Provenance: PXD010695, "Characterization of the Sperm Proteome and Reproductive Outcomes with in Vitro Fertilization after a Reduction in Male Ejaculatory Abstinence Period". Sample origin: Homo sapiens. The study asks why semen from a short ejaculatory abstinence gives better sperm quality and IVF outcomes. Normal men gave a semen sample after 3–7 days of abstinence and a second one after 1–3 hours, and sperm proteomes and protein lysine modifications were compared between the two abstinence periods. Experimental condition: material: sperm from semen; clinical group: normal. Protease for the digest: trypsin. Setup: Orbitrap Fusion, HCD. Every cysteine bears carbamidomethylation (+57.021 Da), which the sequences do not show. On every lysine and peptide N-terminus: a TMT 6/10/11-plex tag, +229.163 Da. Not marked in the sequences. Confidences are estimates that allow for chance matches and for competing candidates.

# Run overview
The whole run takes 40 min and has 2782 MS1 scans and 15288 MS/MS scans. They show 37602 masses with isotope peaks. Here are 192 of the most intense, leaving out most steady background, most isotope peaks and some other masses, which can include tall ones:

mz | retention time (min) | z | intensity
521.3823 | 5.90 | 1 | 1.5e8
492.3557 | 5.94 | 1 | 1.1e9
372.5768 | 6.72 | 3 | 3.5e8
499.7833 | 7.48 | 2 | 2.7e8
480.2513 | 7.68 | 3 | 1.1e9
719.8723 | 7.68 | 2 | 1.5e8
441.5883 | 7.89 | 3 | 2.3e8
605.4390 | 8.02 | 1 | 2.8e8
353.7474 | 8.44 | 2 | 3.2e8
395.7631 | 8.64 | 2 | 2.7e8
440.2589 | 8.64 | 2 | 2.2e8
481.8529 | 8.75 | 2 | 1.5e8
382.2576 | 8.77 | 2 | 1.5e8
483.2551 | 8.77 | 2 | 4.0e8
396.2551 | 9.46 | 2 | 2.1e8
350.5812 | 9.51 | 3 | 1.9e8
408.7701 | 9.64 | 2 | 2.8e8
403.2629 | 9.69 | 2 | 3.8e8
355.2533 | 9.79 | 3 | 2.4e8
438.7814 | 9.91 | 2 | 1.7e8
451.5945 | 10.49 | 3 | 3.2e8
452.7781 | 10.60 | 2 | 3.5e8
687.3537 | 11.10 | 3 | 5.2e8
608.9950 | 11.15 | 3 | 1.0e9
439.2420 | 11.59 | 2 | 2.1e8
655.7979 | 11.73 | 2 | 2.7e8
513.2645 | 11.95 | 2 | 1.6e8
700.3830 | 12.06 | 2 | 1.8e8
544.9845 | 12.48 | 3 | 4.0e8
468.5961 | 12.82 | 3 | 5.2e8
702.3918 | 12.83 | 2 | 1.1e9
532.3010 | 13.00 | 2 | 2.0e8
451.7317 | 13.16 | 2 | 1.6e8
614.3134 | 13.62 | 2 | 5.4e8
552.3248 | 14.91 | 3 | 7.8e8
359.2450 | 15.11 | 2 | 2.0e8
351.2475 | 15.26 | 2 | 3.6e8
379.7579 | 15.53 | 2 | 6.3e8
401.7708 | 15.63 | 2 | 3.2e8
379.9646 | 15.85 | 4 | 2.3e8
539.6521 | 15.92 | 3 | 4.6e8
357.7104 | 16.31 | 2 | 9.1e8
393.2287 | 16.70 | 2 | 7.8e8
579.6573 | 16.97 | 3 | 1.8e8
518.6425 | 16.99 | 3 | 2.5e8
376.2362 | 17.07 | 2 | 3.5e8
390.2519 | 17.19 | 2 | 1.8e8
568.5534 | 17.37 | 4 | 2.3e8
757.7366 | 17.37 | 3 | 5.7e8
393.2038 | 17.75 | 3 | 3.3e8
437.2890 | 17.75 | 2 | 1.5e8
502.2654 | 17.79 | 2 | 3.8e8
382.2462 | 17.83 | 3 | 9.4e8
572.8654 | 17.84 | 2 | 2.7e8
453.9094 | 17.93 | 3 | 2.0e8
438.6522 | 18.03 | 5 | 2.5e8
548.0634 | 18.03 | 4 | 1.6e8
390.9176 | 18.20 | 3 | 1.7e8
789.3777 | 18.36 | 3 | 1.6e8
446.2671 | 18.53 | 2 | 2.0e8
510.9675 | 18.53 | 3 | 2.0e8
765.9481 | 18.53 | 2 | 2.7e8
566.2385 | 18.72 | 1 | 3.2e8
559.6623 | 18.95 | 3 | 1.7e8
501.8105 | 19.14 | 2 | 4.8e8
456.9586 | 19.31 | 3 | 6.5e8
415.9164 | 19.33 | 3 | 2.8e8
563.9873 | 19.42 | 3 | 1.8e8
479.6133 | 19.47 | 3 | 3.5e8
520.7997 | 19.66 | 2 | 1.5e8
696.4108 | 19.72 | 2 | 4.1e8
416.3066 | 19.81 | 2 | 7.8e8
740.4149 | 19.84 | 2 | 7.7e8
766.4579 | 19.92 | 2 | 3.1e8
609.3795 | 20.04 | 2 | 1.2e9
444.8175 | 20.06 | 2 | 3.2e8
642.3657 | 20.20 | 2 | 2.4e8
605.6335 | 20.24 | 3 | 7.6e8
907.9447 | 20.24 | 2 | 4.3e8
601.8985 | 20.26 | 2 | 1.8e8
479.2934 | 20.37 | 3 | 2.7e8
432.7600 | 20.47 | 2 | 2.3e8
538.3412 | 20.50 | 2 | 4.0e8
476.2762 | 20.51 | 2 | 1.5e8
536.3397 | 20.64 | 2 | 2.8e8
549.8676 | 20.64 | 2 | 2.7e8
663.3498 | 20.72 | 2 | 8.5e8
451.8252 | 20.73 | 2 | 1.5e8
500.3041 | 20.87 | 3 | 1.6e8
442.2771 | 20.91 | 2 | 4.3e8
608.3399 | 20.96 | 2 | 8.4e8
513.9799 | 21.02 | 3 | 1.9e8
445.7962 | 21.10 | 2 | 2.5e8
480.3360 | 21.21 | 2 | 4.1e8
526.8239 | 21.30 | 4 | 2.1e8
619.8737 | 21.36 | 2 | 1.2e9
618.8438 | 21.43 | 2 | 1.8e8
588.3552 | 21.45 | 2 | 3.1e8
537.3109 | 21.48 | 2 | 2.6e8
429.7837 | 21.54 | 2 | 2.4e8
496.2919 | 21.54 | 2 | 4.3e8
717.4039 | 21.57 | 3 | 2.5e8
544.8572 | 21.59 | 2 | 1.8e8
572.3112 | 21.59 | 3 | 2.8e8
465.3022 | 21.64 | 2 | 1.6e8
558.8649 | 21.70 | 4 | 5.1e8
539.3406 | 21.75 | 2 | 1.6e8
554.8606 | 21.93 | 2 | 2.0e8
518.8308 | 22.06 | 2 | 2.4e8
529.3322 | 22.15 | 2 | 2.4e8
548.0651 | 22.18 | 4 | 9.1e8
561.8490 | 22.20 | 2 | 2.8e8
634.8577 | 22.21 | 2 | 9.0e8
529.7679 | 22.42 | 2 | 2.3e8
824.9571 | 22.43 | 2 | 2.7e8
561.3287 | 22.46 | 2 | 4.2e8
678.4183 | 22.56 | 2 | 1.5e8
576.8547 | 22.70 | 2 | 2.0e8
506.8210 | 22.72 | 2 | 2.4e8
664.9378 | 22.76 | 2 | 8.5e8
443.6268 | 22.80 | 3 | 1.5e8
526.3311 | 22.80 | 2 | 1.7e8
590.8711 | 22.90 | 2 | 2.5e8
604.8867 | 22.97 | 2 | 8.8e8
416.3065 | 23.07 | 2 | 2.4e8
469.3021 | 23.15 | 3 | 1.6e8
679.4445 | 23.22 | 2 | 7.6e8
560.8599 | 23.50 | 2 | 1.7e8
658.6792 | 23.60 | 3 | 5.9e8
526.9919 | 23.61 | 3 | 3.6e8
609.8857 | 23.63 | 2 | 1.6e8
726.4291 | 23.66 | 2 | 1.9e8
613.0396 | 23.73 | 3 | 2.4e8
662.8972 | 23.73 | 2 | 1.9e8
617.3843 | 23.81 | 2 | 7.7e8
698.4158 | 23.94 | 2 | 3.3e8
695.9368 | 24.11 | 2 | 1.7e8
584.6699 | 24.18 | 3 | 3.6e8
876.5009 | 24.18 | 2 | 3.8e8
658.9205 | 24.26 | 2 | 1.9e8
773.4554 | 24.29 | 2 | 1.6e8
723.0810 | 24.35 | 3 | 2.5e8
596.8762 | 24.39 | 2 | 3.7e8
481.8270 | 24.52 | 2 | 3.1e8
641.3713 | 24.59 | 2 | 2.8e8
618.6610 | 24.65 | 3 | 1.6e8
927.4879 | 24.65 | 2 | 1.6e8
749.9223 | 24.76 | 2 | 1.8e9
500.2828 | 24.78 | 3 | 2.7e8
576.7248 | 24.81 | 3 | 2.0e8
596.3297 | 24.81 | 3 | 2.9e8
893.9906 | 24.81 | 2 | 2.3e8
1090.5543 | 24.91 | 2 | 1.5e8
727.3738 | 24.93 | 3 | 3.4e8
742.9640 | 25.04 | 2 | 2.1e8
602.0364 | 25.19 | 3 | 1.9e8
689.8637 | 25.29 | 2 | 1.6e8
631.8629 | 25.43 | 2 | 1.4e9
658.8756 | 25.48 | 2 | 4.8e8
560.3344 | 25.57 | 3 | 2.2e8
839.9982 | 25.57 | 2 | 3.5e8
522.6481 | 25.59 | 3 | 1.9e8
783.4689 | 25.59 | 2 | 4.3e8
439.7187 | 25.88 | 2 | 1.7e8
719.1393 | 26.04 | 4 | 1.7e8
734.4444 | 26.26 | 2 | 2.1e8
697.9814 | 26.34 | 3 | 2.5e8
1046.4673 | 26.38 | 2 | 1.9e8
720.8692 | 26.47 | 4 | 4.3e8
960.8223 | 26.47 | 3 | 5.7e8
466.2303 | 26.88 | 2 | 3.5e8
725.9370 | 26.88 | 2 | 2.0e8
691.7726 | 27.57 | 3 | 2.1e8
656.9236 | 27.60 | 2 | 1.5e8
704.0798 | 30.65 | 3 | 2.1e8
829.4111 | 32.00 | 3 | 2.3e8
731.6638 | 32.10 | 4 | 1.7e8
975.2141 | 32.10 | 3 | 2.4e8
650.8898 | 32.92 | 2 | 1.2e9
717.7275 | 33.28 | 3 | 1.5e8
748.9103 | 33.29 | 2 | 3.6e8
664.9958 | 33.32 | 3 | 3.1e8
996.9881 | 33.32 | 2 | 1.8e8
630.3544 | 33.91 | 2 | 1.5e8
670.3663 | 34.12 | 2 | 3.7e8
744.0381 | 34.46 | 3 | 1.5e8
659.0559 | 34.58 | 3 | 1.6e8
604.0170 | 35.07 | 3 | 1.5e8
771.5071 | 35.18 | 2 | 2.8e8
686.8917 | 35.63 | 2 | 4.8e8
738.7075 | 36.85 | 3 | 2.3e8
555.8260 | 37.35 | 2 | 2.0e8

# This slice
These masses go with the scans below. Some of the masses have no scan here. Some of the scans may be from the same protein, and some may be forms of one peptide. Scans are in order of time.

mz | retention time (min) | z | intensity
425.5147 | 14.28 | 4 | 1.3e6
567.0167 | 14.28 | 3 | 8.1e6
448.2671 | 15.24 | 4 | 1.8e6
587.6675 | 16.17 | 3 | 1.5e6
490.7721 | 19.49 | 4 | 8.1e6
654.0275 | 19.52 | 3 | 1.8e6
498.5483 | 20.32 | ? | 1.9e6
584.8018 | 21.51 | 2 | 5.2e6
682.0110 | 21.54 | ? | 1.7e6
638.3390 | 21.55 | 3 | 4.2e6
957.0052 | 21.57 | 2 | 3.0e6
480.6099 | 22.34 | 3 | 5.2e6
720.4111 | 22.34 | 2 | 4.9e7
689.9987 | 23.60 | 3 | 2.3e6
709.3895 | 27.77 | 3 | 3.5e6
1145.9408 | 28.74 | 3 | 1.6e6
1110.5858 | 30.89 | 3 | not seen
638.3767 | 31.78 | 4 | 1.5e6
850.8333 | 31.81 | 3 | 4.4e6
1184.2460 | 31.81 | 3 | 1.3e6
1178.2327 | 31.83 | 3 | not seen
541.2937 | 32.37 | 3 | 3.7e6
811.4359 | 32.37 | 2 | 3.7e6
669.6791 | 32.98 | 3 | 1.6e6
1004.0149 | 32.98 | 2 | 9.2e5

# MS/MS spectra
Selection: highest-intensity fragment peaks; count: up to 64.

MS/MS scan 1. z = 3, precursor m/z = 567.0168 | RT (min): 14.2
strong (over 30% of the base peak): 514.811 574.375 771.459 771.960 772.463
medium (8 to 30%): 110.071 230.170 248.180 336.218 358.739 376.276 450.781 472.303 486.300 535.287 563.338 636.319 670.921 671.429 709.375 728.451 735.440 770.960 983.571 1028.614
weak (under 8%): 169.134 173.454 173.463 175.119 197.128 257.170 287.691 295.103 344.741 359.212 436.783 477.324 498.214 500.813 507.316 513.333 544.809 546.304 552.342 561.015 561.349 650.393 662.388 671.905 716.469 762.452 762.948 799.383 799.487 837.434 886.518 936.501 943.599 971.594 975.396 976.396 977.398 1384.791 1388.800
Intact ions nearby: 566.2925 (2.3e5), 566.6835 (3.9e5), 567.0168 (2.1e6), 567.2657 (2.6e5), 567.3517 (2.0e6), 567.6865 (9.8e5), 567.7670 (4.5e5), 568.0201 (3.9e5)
Labelled peaks:
376.276  y1
477.324  y2
574.375  y3
287.691  y3²⁺
671.429  y4
336.218  y4²⁺
728.451  y5
799.487  y6
886.518  y7
983.571  y8
670.921  y9²⁺
359.212  b1
716.469  b2
358.739  b2²⁺
450.781  b4²⁺
971.594  b5
486.300  b5²⁺
1028.614  b6
514.811  b6²⁺
563.338  b7²⁺
662.388  b9²⁺
943.599  a5
561.015  parent-H2O³⁺
230.170  tag ion
561.349  parent-H2O³⁺ 13C
Assignment: EKPSAGPPTK (99%)

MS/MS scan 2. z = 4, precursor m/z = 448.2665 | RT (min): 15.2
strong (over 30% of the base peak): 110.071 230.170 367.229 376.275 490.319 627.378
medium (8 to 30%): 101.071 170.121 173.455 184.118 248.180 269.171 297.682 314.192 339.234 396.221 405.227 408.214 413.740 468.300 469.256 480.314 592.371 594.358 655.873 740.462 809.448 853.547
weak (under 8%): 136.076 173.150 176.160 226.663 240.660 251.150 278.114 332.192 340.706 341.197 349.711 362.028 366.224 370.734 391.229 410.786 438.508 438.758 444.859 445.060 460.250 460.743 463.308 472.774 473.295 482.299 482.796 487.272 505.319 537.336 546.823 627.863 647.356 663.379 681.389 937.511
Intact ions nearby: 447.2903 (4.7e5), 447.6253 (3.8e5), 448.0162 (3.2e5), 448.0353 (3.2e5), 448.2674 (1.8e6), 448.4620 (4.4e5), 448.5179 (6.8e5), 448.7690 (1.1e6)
Labelled peaks:
376.275  y1
490.319  y2
627.378  y3
314.192  y3²⁺
740.462  y4
370.734  y4²⁺
853.547  y5
655.873  y10²⁺
367.229  b1
184.118  b1²⁺
480.314  b2
240.660  b2²⁺
537.336  b3
269.171  b3²⁺
594.358  b4
297.682  b4²⁺
681.389  b5
341.197  b5²⁺
809.448  b6
405.227  b6²⁺
937.511  b7
469.256  b7²⁺
473.295  y2-NH3
482.796  y6-NH3²⁺
546.823  y7-NH3²⁺
647.356  y10-NH3²⁺
663.379  b5-H2O
332.192  b5-H2O²⁺
396.221  b6-H2O²⁺
460.250  b7-H2O²⁺
460.743  b7-NH3²⁺
339.234  a1
251.150  internal LH
101.071  imm. Q
110.071  imm. H
230.170  tag ion
Assignment: HLGGSQQLLHNK (99%)

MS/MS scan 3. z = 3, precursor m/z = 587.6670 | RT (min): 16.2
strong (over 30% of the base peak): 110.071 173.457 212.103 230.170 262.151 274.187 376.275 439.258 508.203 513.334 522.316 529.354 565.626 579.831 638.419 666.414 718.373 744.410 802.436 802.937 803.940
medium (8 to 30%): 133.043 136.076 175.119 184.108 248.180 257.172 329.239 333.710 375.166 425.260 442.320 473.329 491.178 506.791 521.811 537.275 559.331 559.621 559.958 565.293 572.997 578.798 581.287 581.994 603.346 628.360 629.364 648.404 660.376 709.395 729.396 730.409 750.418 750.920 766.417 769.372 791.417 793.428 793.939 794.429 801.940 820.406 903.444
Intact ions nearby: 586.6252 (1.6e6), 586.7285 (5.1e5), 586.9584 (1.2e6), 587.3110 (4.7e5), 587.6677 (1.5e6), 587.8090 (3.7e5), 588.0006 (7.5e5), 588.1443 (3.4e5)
Labelled peaks:
175.119  y1
274.187  y2
603.346  y5
718.373  y6
709.395  y10²⁺
522.316  b5²⁺
579.831  b6²⁺
629.364  b7²⁺
744.410  b9²⁺
793.939  b10²⁺
581.994  parent-NH3³⁺
230.170  tag ion
Assignment: NLNKN[Deamidated]DVTEVR (80%); or NLN[Deamidated]KNDVTEVR (15%)
Too few site-determining ions to place the modification firmly.

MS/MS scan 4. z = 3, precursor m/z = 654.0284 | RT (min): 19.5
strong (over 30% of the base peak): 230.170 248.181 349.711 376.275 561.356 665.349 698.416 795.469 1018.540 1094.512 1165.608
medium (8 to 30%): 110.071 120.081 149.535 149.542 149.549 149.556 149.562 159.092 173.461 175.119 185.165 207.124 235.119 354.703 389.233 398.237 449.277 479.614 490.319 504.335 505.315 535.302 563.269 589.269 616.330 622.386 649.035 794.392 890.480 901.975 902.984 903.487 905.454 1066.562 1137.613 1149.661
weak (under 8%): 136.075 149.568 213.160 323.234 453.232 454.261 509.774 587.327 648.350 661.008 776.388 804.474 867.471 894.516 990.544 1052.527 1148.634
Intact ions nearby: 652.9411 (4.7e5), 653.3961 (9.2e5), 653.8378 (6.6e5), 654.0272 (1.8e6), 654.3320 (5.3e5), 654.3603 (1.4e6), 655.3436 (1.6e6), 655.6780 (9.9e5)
Labelled peaks:
376.275  y1
504.335  y2
561.356  y3
698.416  y4
349.711  y4²⁺
795.469  y5
398.237  y5²⁺
890.480  b6
1018.540  b7
1165.608  b8
990.544  a7
1137.613  a8
648.350  parent-NH3³⁺
110.071  imm. H
120.081  imm. F
230.170  tag ion
Assignment: LPSEFSQFPHGQK (99%)

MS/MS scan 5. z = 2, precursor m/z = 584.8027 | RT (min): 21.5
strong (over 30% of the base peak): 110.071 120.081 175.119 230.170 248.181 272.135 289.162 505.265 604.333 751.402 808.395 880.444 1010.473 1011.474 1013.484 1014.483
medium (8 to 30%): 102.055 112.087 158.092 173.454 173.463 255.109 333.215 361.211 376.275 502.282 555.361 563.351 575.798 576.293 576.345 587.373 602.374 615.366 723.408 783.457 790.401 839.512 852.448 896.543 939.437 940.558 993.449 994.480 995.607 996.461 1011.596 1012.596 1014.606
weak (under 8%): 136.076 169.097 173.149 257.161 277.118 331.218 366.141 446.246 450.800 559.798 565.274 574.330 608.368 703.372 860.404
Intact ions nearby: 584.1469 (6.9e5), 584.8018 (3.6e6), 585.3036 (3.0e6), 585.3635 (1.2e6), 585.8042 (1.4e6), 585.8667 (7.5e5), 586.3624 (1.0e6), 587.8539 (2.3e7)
Labelled peaks:
175.119  y1
289.162  y2
565.274  y4
808.395  y7
361.211  b1
505.265  b3
604.333  b4
751.402  b5
880.444  b6
994.480  b7
158.092  y1-NH3
272.135  y2-NH3
333.215  a1
723.408  a5
852.448  a6
575.798  parent-H2O²⁺
576.293  parent-NH3²⁺
102.055  imm. E
112.087  imm. R-NH3
120.081  imm. F
230.170  tag ion
Assignment: MGSVFENR (99%)

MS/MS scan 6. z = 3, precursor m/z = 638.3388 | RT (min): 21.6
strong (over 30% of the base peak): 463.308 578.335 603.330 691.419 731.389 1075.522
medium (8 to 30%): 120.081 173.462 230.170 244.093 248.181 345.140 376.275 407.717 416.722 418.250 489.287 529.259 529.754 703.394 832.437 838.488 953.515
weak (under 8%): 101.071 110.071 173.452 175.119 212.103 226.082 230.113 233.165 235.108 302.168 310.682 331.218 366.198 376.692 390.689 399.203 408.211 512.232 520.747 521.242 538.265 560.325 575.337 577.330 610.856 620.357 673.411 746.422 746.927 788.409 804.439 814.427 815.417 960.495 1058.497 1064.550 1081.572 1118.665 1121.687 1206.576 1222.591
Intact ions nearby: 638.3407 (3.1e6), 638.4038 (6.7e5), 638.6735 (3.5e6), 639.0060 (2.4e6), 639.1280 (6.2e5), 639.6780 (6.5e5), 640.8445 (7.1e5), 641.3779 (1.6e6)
Labelled peaks:
376.275  y1
463.308  y2
578.335  y3
691.419  y4
838.488  y5
953.515  y6
1081.572  y7
331.218  b1
418.250  b2
489.287  b3
603.330  b4
731.389  b5
832.437  b6
960.495  b7
1075.522  b8
1222.591  b9
560.325  y3-H2O
673.411  y4-H2O
1064.550  y7-NH3
814.427  b6-H2O
815.417  b6-NH3
1058.497  b8-NH3
575.337  a4
703.394  a5
804.439  a6
212.103  internal QT-H2O
230.113  internal QT
244.093  internal QD
345.140  internal TQD
101.071  imm. Q
120.081  imm. F
230.170  tag ion
Assignment: TSANQTQDFIDSK (99%)

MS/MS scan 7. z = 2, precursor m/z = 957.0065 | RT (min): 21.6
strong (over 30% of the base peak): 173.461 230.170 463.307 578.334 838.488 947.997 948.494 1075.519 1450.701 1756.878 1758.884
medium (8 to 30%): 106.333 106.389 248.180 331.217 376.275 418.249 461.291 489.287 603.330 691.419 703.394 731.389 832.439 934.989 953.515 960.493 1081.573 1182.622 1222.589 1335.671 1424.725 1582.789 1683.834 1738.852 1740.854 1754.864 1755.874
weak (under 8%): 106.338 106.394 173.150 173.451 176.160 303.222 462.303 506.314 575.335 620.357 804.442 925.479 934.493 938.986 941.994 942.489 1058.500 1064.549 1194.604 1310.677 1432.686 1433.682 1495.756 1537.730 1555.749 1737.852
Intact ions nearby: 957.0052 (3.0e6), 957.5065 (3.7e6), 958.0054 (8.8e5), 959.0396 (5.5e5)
Same neutral mass as scan 6, at another charge and at about the same time. Recurring here: scan 6's b9, y1, y2, y3, y4, y5, y6 and y7.
Labelled peaks:
376.275  y1
463.307  y2
578.334  y3
691.419  y4
838.488  y5
953.515  y6
1081.573  y7
1182.622  y8
1310.677  y9
1424.725  y10
1495.756  y11
1582.789  y12
331.217  b1
418.249  b2
489.287  b3
603.330  b4
731.389  b5
832.439  b6
960.493  b7
1075.519  b8
1222.589  b9
1335.671  b10
1450.701  b11
1537.730  b12
1064.549  y7-NH3
942.489  b7-H2O
1058.500  b8-NH3
1432.686  b11-H2O
1433.682  b11-NH3
303.222  a1
461.291  a3
575.335  a4
703.394  a5
804.442  a6
947.997  parent-H2O²⁺
948.494  parent-NH3²⁺
230.170  tag ion
Assignment: TSANQTQDFIDSK (99%)

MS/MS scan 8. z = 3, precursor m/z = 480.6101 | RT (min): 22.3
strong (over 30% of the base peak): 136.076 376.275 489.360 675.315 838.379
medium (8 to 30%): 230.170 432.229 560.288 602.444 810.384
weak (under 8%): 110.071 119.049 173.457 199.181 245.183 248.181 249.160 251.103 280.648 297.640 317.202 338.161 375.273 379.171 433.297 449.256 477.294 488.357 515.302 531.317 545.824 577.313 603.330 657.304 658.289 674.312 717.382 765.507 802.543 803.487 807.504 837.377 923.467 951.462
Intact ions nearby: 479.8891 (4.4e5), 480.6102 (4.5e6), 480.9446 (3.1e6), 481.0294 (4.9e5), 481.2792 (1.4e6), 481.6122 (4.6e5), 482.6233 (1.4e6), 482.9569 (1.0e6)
Labelled peaks:
376.275  y1
489.360  y2
245.183  y2²⁺
602.444  y3
765.507  y4
317.202  b1
432.229  b2
560.288  b3
675.315  b4
838.379  b5
951.462  b6
657.304  b4-H2O
658.289  b4-NH3
810.384  a5
923.467  a6
136.076  imm. Y
230.170  tag ion
Assignment: SDQDYILK (99%)

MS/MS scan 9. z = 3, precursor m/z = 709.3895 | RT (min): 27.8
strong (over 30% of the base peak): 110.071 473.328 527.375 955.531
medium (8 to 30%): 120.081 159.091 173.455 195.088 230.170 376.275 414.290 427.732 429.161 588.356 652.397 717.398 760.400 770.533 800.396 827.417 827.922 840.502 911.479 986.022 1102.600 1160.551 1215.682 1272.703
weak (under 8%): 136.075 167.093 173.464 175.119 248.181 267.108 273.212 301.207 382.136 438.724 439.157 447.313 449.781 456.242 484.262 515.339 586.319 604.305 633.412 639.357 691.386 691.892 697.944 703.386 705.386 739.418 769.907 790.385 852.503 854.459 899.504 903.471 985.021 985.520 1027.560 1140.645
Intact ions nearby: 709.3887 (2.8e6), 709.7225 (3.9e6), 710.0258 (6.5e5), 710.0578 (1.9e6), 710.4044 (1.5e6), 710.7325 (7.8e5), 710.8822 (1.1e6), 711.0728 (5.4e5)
Labelled peaks:
376.275  y1
473.328  y2
588.356  y3
717.398  y4
854.459  y5
427.732  y5²⁺
911.479  y6
456.242  y6²⁺
586.319  y8²⁺
800.396  y12²⁺
301.207  b1
414.290  b2
527.375  b3
840.502  b6
955.531  b7
1102.600  b8
1215.682  b9
1272.703  b10
705.386  b11²⁺
769.907  b12²⁺
827.417  b13²⁺
273.212  a1
703.386  parent-H2O³⁺
167.093  internal GH-CO
195.088  internal GH
267.108  internal HE
382.136  internal HED
429.161  internal PTDD
439.157  internal GHED
110.071  imm. H
120.081  imm. F
230.170  tag ion
827.922  b13²⁺ 13C
Assignment: ALLPTDDFLGHEDPK (99%)

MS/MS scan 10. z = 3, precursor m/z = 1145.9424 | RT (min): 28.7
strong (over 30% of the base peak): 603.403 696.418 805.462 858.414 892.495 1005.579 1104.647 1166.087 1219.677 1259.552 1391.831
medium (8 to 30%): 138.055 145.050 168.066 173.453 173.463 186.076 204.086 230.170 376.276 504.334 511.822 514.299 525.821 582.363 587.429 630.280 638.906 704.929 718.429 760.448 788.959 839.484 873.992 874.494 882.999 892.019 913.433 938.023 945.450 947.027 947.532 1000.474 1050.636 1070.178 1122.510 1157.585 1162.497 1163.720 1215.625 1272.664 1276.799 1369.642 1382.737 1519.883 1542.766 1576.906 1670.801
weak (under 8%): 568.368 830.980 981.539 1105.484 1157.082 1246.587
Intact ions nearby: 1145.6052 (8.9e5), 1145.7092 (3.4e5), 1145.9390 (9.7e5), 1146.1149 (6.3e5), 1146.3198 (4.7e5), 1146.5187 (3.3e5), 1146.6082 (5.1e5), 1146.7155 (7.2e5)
Labelled peaks: nothing assigned
Assignment: no peptide assigned

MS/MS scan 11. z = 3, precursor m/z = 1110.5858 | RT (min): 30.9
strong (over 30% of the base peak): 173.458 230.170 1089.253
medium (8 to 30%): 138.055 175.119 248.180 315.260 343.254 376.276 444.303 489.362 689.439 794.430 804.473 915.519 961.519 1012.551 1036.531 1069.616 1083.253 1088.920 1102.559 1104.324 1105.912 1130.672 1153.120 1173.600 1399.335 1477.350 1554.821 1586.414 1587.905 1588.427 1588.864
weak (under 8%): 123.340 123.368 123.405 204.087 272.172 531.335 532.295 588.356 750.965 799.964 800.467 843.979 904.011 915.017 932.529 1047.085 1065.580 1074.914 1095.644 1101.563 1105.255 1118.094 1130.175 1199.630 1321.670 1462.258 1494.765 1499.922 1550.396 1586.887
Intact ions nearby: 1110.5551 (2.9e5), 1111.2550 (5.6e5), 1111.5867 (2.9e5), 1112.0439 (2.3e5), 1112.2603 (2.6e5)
Labelled peaks:
376.276  y1
489.362  y2
689.439  y4
804.473  y5
932.529  y6
343.254  b1
444.303  b2
531.335  b3
588.356  b4
961.519  b7
1173.600  b9
904.011  b12²⁺
315.260  a1
1089.253  parent-CH4SO³⁺
230.170  tag ion
Assignment: ITSGPFEPDLYKSEM[Oxidation]EVQDAELK (99%)

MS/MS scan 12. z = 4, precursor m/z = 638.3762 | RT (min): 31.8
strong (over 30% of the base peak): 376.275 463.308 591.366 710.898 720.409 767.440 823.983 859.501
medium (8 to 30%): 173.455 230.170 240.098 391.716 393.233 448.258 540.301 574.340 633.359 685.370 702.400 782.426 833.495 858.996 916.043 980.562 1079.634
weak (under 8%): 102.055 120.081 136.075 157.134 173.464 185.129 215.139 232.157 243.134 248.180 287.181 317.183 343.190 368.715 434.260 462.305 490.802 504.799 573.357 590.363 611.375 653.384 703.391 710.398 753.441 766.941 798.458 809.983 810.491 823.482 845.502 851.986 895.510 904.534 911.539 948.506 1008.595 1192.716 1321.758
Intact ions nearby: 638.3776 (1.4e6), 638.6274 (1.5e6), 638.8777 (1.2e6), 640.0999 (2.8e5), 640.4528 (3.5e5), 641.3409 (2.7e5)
Labelled peaks:
376.275  y1
463.308  y2
232.157  y2²⁺
591.366  y3
720.409  y4
833.495  y5
904.534  y6
1079.634  y15²⁺
393.233  b1
540.301  b2
948.506  b6
653.384  b7²⁺
710.898  b8²⁺
767.440  b9²⁺
823.983  b10²⁺
859.501  b11²⁺
916.043  b12²⁺
980.562  b13²⁺
573.357  y3-H2O
574.340  y3-NH3
287.181  y3-H2O²⁺
702.400  y4-H2O
611.375  a3
157.134  internal LA-CO
185.129  internal LA
215.139  internal LE-CO
243.134  internal LE
685.370  internal PDKD
782.426  internal PPDKD
798.458  internal PDKDL
895.510  internal PPDKDL
911.539  internal PDKDLL
102.055  imm. E
120.081  imm. F
136.075  imm. Y
230.170  tag ion
Assignment: YFVPPDKDLLALEQSK (99%)

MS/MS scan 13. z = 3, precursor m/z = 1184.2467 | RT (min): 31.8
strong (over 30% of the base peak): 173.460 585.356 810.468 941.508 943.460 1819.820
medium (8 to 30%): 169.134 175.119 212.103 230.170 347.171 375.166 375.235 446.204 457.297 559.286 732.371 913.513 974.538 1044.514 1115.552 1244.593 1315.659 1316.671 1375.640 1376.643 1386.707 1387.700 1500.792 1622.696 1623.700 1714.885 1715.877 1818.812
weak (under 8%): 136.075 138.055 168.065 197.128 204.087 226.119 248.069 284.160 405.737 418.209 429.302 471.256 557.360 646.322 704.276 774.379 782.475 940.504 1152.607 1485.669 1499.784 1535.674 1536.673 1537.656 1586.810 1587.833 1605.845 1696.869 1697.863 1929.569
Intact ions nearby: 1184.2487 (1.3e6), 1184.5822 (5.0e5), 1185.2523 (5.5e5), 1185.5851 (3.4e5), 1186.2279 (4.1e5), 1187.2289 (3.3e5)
Labelled peaks:
175.119  y1
375.235  y3
732.371  y6
943.460  y8
1044.514  y9
1115.552  y10
1244.593  y11
1375.640  y12
1535.674  y13
1622.696  y14
457.297  b3
585.356  b4
810.468  b6
941.508  b7
1152.607  b10
1315.659  b11
1386.707  b12
1499.784  b13
1586.810  b14
1714.885  b15
1696.869  b15-H2O
1697.863  b15-NH3
429.302  a3
557.360  a4
782.475  a6
913.513  a7
212.103  internal PN
226.119  internal QP
248.069  internal SC
375.166  internal PGGY
446.204  internal PGGYA
559.286  internal PGGYAL
136.075  imm. Y
230.170  tag ion
1316.671  b11 13C
1376.643  y12 13C
1387.700  b12 13C
1500.792  b13 13C
1536.673  y13 13C
1623.700  y14 13C
1715.877  b15 13C
Assignment: GGIQPQMPGGYALSQP[Oxidation]VSCMEATPNPMESLR at M+2 (90%)

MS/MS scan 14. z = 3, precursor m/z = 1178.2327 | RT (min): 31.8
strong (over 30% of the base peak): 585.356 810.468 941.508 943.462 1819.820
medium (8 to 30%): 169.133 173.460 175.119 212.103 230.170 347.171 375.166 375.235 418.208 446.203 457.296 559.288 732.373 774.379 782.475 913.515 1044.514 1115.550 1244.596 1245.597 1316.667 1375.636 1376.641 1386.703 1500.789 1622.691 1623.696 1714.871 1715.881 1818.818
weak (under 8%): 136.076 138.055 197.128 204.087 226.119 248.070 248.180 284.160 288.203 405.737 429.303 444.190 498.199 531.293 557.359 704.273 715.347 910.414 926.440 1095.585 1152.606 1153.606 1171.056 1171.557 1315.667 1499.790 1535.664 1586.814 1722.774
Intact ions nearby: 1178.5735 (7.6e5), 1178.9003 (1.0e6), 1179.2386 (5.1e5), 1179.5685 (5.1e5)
Labelled peaks:
175.119  y1
288.203  y2
375.235  y3
732.373  y6
943.462  y8
1044.514  y9
1115.550  y10
1244.596  y11
1375.636  y12
1535.664  y13
1622.691  y14
1818.818  y16
457.296  b3
585.356  b4
810.468  b6
941.508  b7
1095.585  b9
1152.606  b10
1315.667  b11
1386.703  b12
1499.790  b13
1586.814  b14
1714.871  b15
715.347  y6-NH3
926.440  y8-NH3
429.303  a3
557.359  a4
782.475  a6
913.515  a7
169.133  internal PV-CO
197.128  internal PV
212.103  internal PN
226.119  internal QP
248.070  internal SC
284.160  internal PVS
375.166  internal PGGY
444.190  internal PVSC
446.203  internal PGGYA
559.288  internal PGGYAL
704.273  internal PVSCME
136.076  imm. Y
230.170  tag ion
1153.606  b10 13C
1245.597  y11 13C
1316.667  b11 13C
1376.641  y12 13C
1500.789  b13 13C
1623.696  y14 13C
1715.881  b15 13C
1819.820  y16 13C
Assignment: GGIQPQMPGGYALSQPVSCMEATPNPMESLR (99%)

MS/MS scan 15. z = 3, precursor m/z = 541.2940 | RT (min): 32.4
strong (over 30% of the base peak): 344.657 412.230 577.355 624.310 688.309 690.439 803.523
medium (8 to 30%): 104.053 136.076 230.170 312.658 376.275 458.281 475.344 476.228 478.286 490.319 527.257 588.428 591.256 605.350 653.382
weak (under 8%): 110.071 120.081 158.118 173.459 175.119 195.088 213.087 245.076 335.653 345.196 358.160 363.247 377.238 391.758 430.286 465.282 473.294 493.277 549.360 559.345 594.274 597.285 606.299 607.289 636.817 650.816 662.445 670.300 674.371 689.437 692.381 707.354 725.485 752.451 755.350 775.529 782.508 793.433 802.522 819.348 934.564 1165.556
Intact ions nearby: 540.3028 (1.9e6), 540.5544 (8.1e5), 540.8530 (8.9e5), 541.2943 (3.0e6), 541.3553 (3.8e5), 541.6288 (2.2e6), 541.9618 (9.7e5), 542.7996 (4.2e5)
Labelled peaks:
175.119  y1
476.228  y4
591.256  y5
688.309  y6
344.657  y6²⁺
819.348  y7
377.238  b1
478.286  b2
577.355  b3
690.439  b4
803.523  b5
934.564  b6
412.230  y4-CH4SO
527.257  y5-CH4SO
624.310  y6-CH4SO
312.658  y6-CH4SO²⁺
755.350  y7-CH4SO
559.345  b3-H2O
549.360  a3
662.445  a4
775.529  a5
213.087  internal PN[Deamidated]
104.053  imm. M
120.081  imm. F
230.170  tag ion
Assignment: FTVLLMPN[Deamidated]GPM[Oxidation]R (98%)

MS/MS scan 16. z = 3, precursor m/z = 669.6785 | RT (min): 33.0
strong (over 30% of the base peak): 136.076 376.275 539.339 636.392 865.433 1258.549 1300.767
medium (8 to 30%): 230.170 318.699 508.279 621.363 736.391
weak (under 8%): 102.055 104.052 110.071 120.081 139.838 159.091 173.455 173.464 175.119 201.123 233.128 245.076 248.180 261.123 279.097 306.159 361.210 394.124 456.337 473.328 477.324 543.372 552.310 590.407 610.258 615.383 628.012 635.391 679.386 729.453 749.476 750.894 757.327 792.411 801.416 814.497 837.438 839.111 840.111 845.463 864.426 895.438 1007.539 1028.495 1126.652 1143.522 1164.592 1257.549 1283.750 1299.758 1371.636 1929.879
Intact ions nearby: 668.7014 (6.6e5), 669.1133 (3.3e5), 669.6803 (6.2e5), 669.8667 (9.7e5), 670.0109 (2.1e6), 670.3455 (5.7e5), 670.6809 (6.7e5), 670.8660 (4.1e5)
Labelled peaks:
376.275  y1
539.339  y2
636.392  y3
318.699  y3²⁺
749.476  y4
361.210  b1
508.279  b2
621.363  b3
736.391  b4
865.433  b5
1028.495  b6
1143.522  b7
1258.549  b8
1371.636  b9
837.438  a5
233.128  internal PY-CO
245.076  internal DE
261.123  internal PY
279.097  internal YD
394.124  internal YDD
102.055  imm. E
104.052  imm. M
120.081  imm. F
136.076  imm. Y
230.170  tag ion
Assignment: MFLDEYDDIPYK (99%)

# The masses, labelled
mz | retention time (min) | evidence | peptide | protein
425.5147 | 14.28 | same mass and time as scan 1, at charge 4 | EKPSAGPPTK | SAXO4
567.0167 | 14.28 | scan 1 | EKPSAGPPTK | SAXO4
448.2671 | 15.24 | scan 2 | HLGGSQQLLHNK | SEMG1
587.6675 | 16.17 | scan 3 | NLNKN[Deamidated]DVTEVR (site uncertain) | DNAH1
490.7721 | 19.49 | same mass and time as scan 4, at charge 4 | LPSEFSQFPHGQK | SEMG1
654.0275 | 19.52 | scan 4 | LPSEFSQFPHGQK | SEMG1
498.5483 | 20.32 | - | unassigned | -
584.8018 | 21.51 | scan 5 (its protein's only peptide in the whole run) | MGSVFENR | DNAI3 (rests on one peptide)
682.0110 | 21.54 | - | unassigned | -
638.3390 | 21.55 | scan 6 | TSANQTQDFIDSK | DNAH1
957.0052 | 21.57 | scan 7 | TSANQTQDFIDSK | DNAH1
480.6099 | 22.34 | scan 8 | SDQDYILK | PA2G4
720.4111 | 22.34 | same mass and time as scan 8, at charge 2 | SDQDYILK | PA2G4
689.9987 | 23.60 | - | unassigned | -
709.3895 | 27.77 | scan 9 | ALLPTDDFLGHEDPK | DNAH1
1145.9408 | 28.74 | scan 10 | unassigned | -
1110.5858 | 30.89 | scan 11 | ITSGPFEPDLYKSEM[Oxidation]EVQDAELK | PA2G4
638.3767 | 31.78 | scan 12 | YFVPPDKDLLALEQSK | PDPR
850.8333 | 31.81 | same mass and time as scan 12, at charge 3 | YFVPPDKDLLALEQSK | PDPR
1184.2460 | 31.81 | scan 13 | GGIQPQMPGGYALSQP[Oxidation]VSCMEATPNPMESLR at M+2 | SAXO4
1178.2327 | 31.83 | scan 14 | GGIQPQMPGGYALSQPVSCMEATPNPMESLR | SAXO4
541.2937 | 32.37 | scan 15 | FTVLLMPN[Deamidated]GPM[Oxidation]R | PA2G4
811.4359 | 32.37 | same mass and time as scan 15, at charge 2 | FTVLLMPN[Deamidated]GPM[Oxidation]R | PA2G4
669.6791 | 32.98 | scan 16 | MFLDEYDDIPYK | DNAH1
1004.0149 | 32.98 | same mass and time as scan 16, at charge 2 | MFLDEYDDIPYK | DNAH1

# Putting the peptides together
- Scans 1, 13 and 14: 2 peptides of Stabilizer of axonemal microtubules 4 (SAXO4, Q7Z5V6). These scans cover residues 117-126 and 365-395 of its 425 residues.
- Scans 2 and 4: 2 peptides of Semenogelin-1 (SEMG1, P04279). These scans cover residues 32-44 and 99-110 of its 462 residues.
- Scans 3, 6, 7, 9 and 16: 4 peptides of Dynein axonemal heavy chain 1 (DNAH1, Q9P2D7). These scans cover residues 280-294, 2260-2272, 2929-2939 and 3859-3870 of its 4265 residues.
- Scans 8, 11 and 15: 3 peptides of Proliferation-associated protein 2G4 (PA2G4, Q9UQ80). These scans cover residues 94-101 and 321-355 of its 394 residues.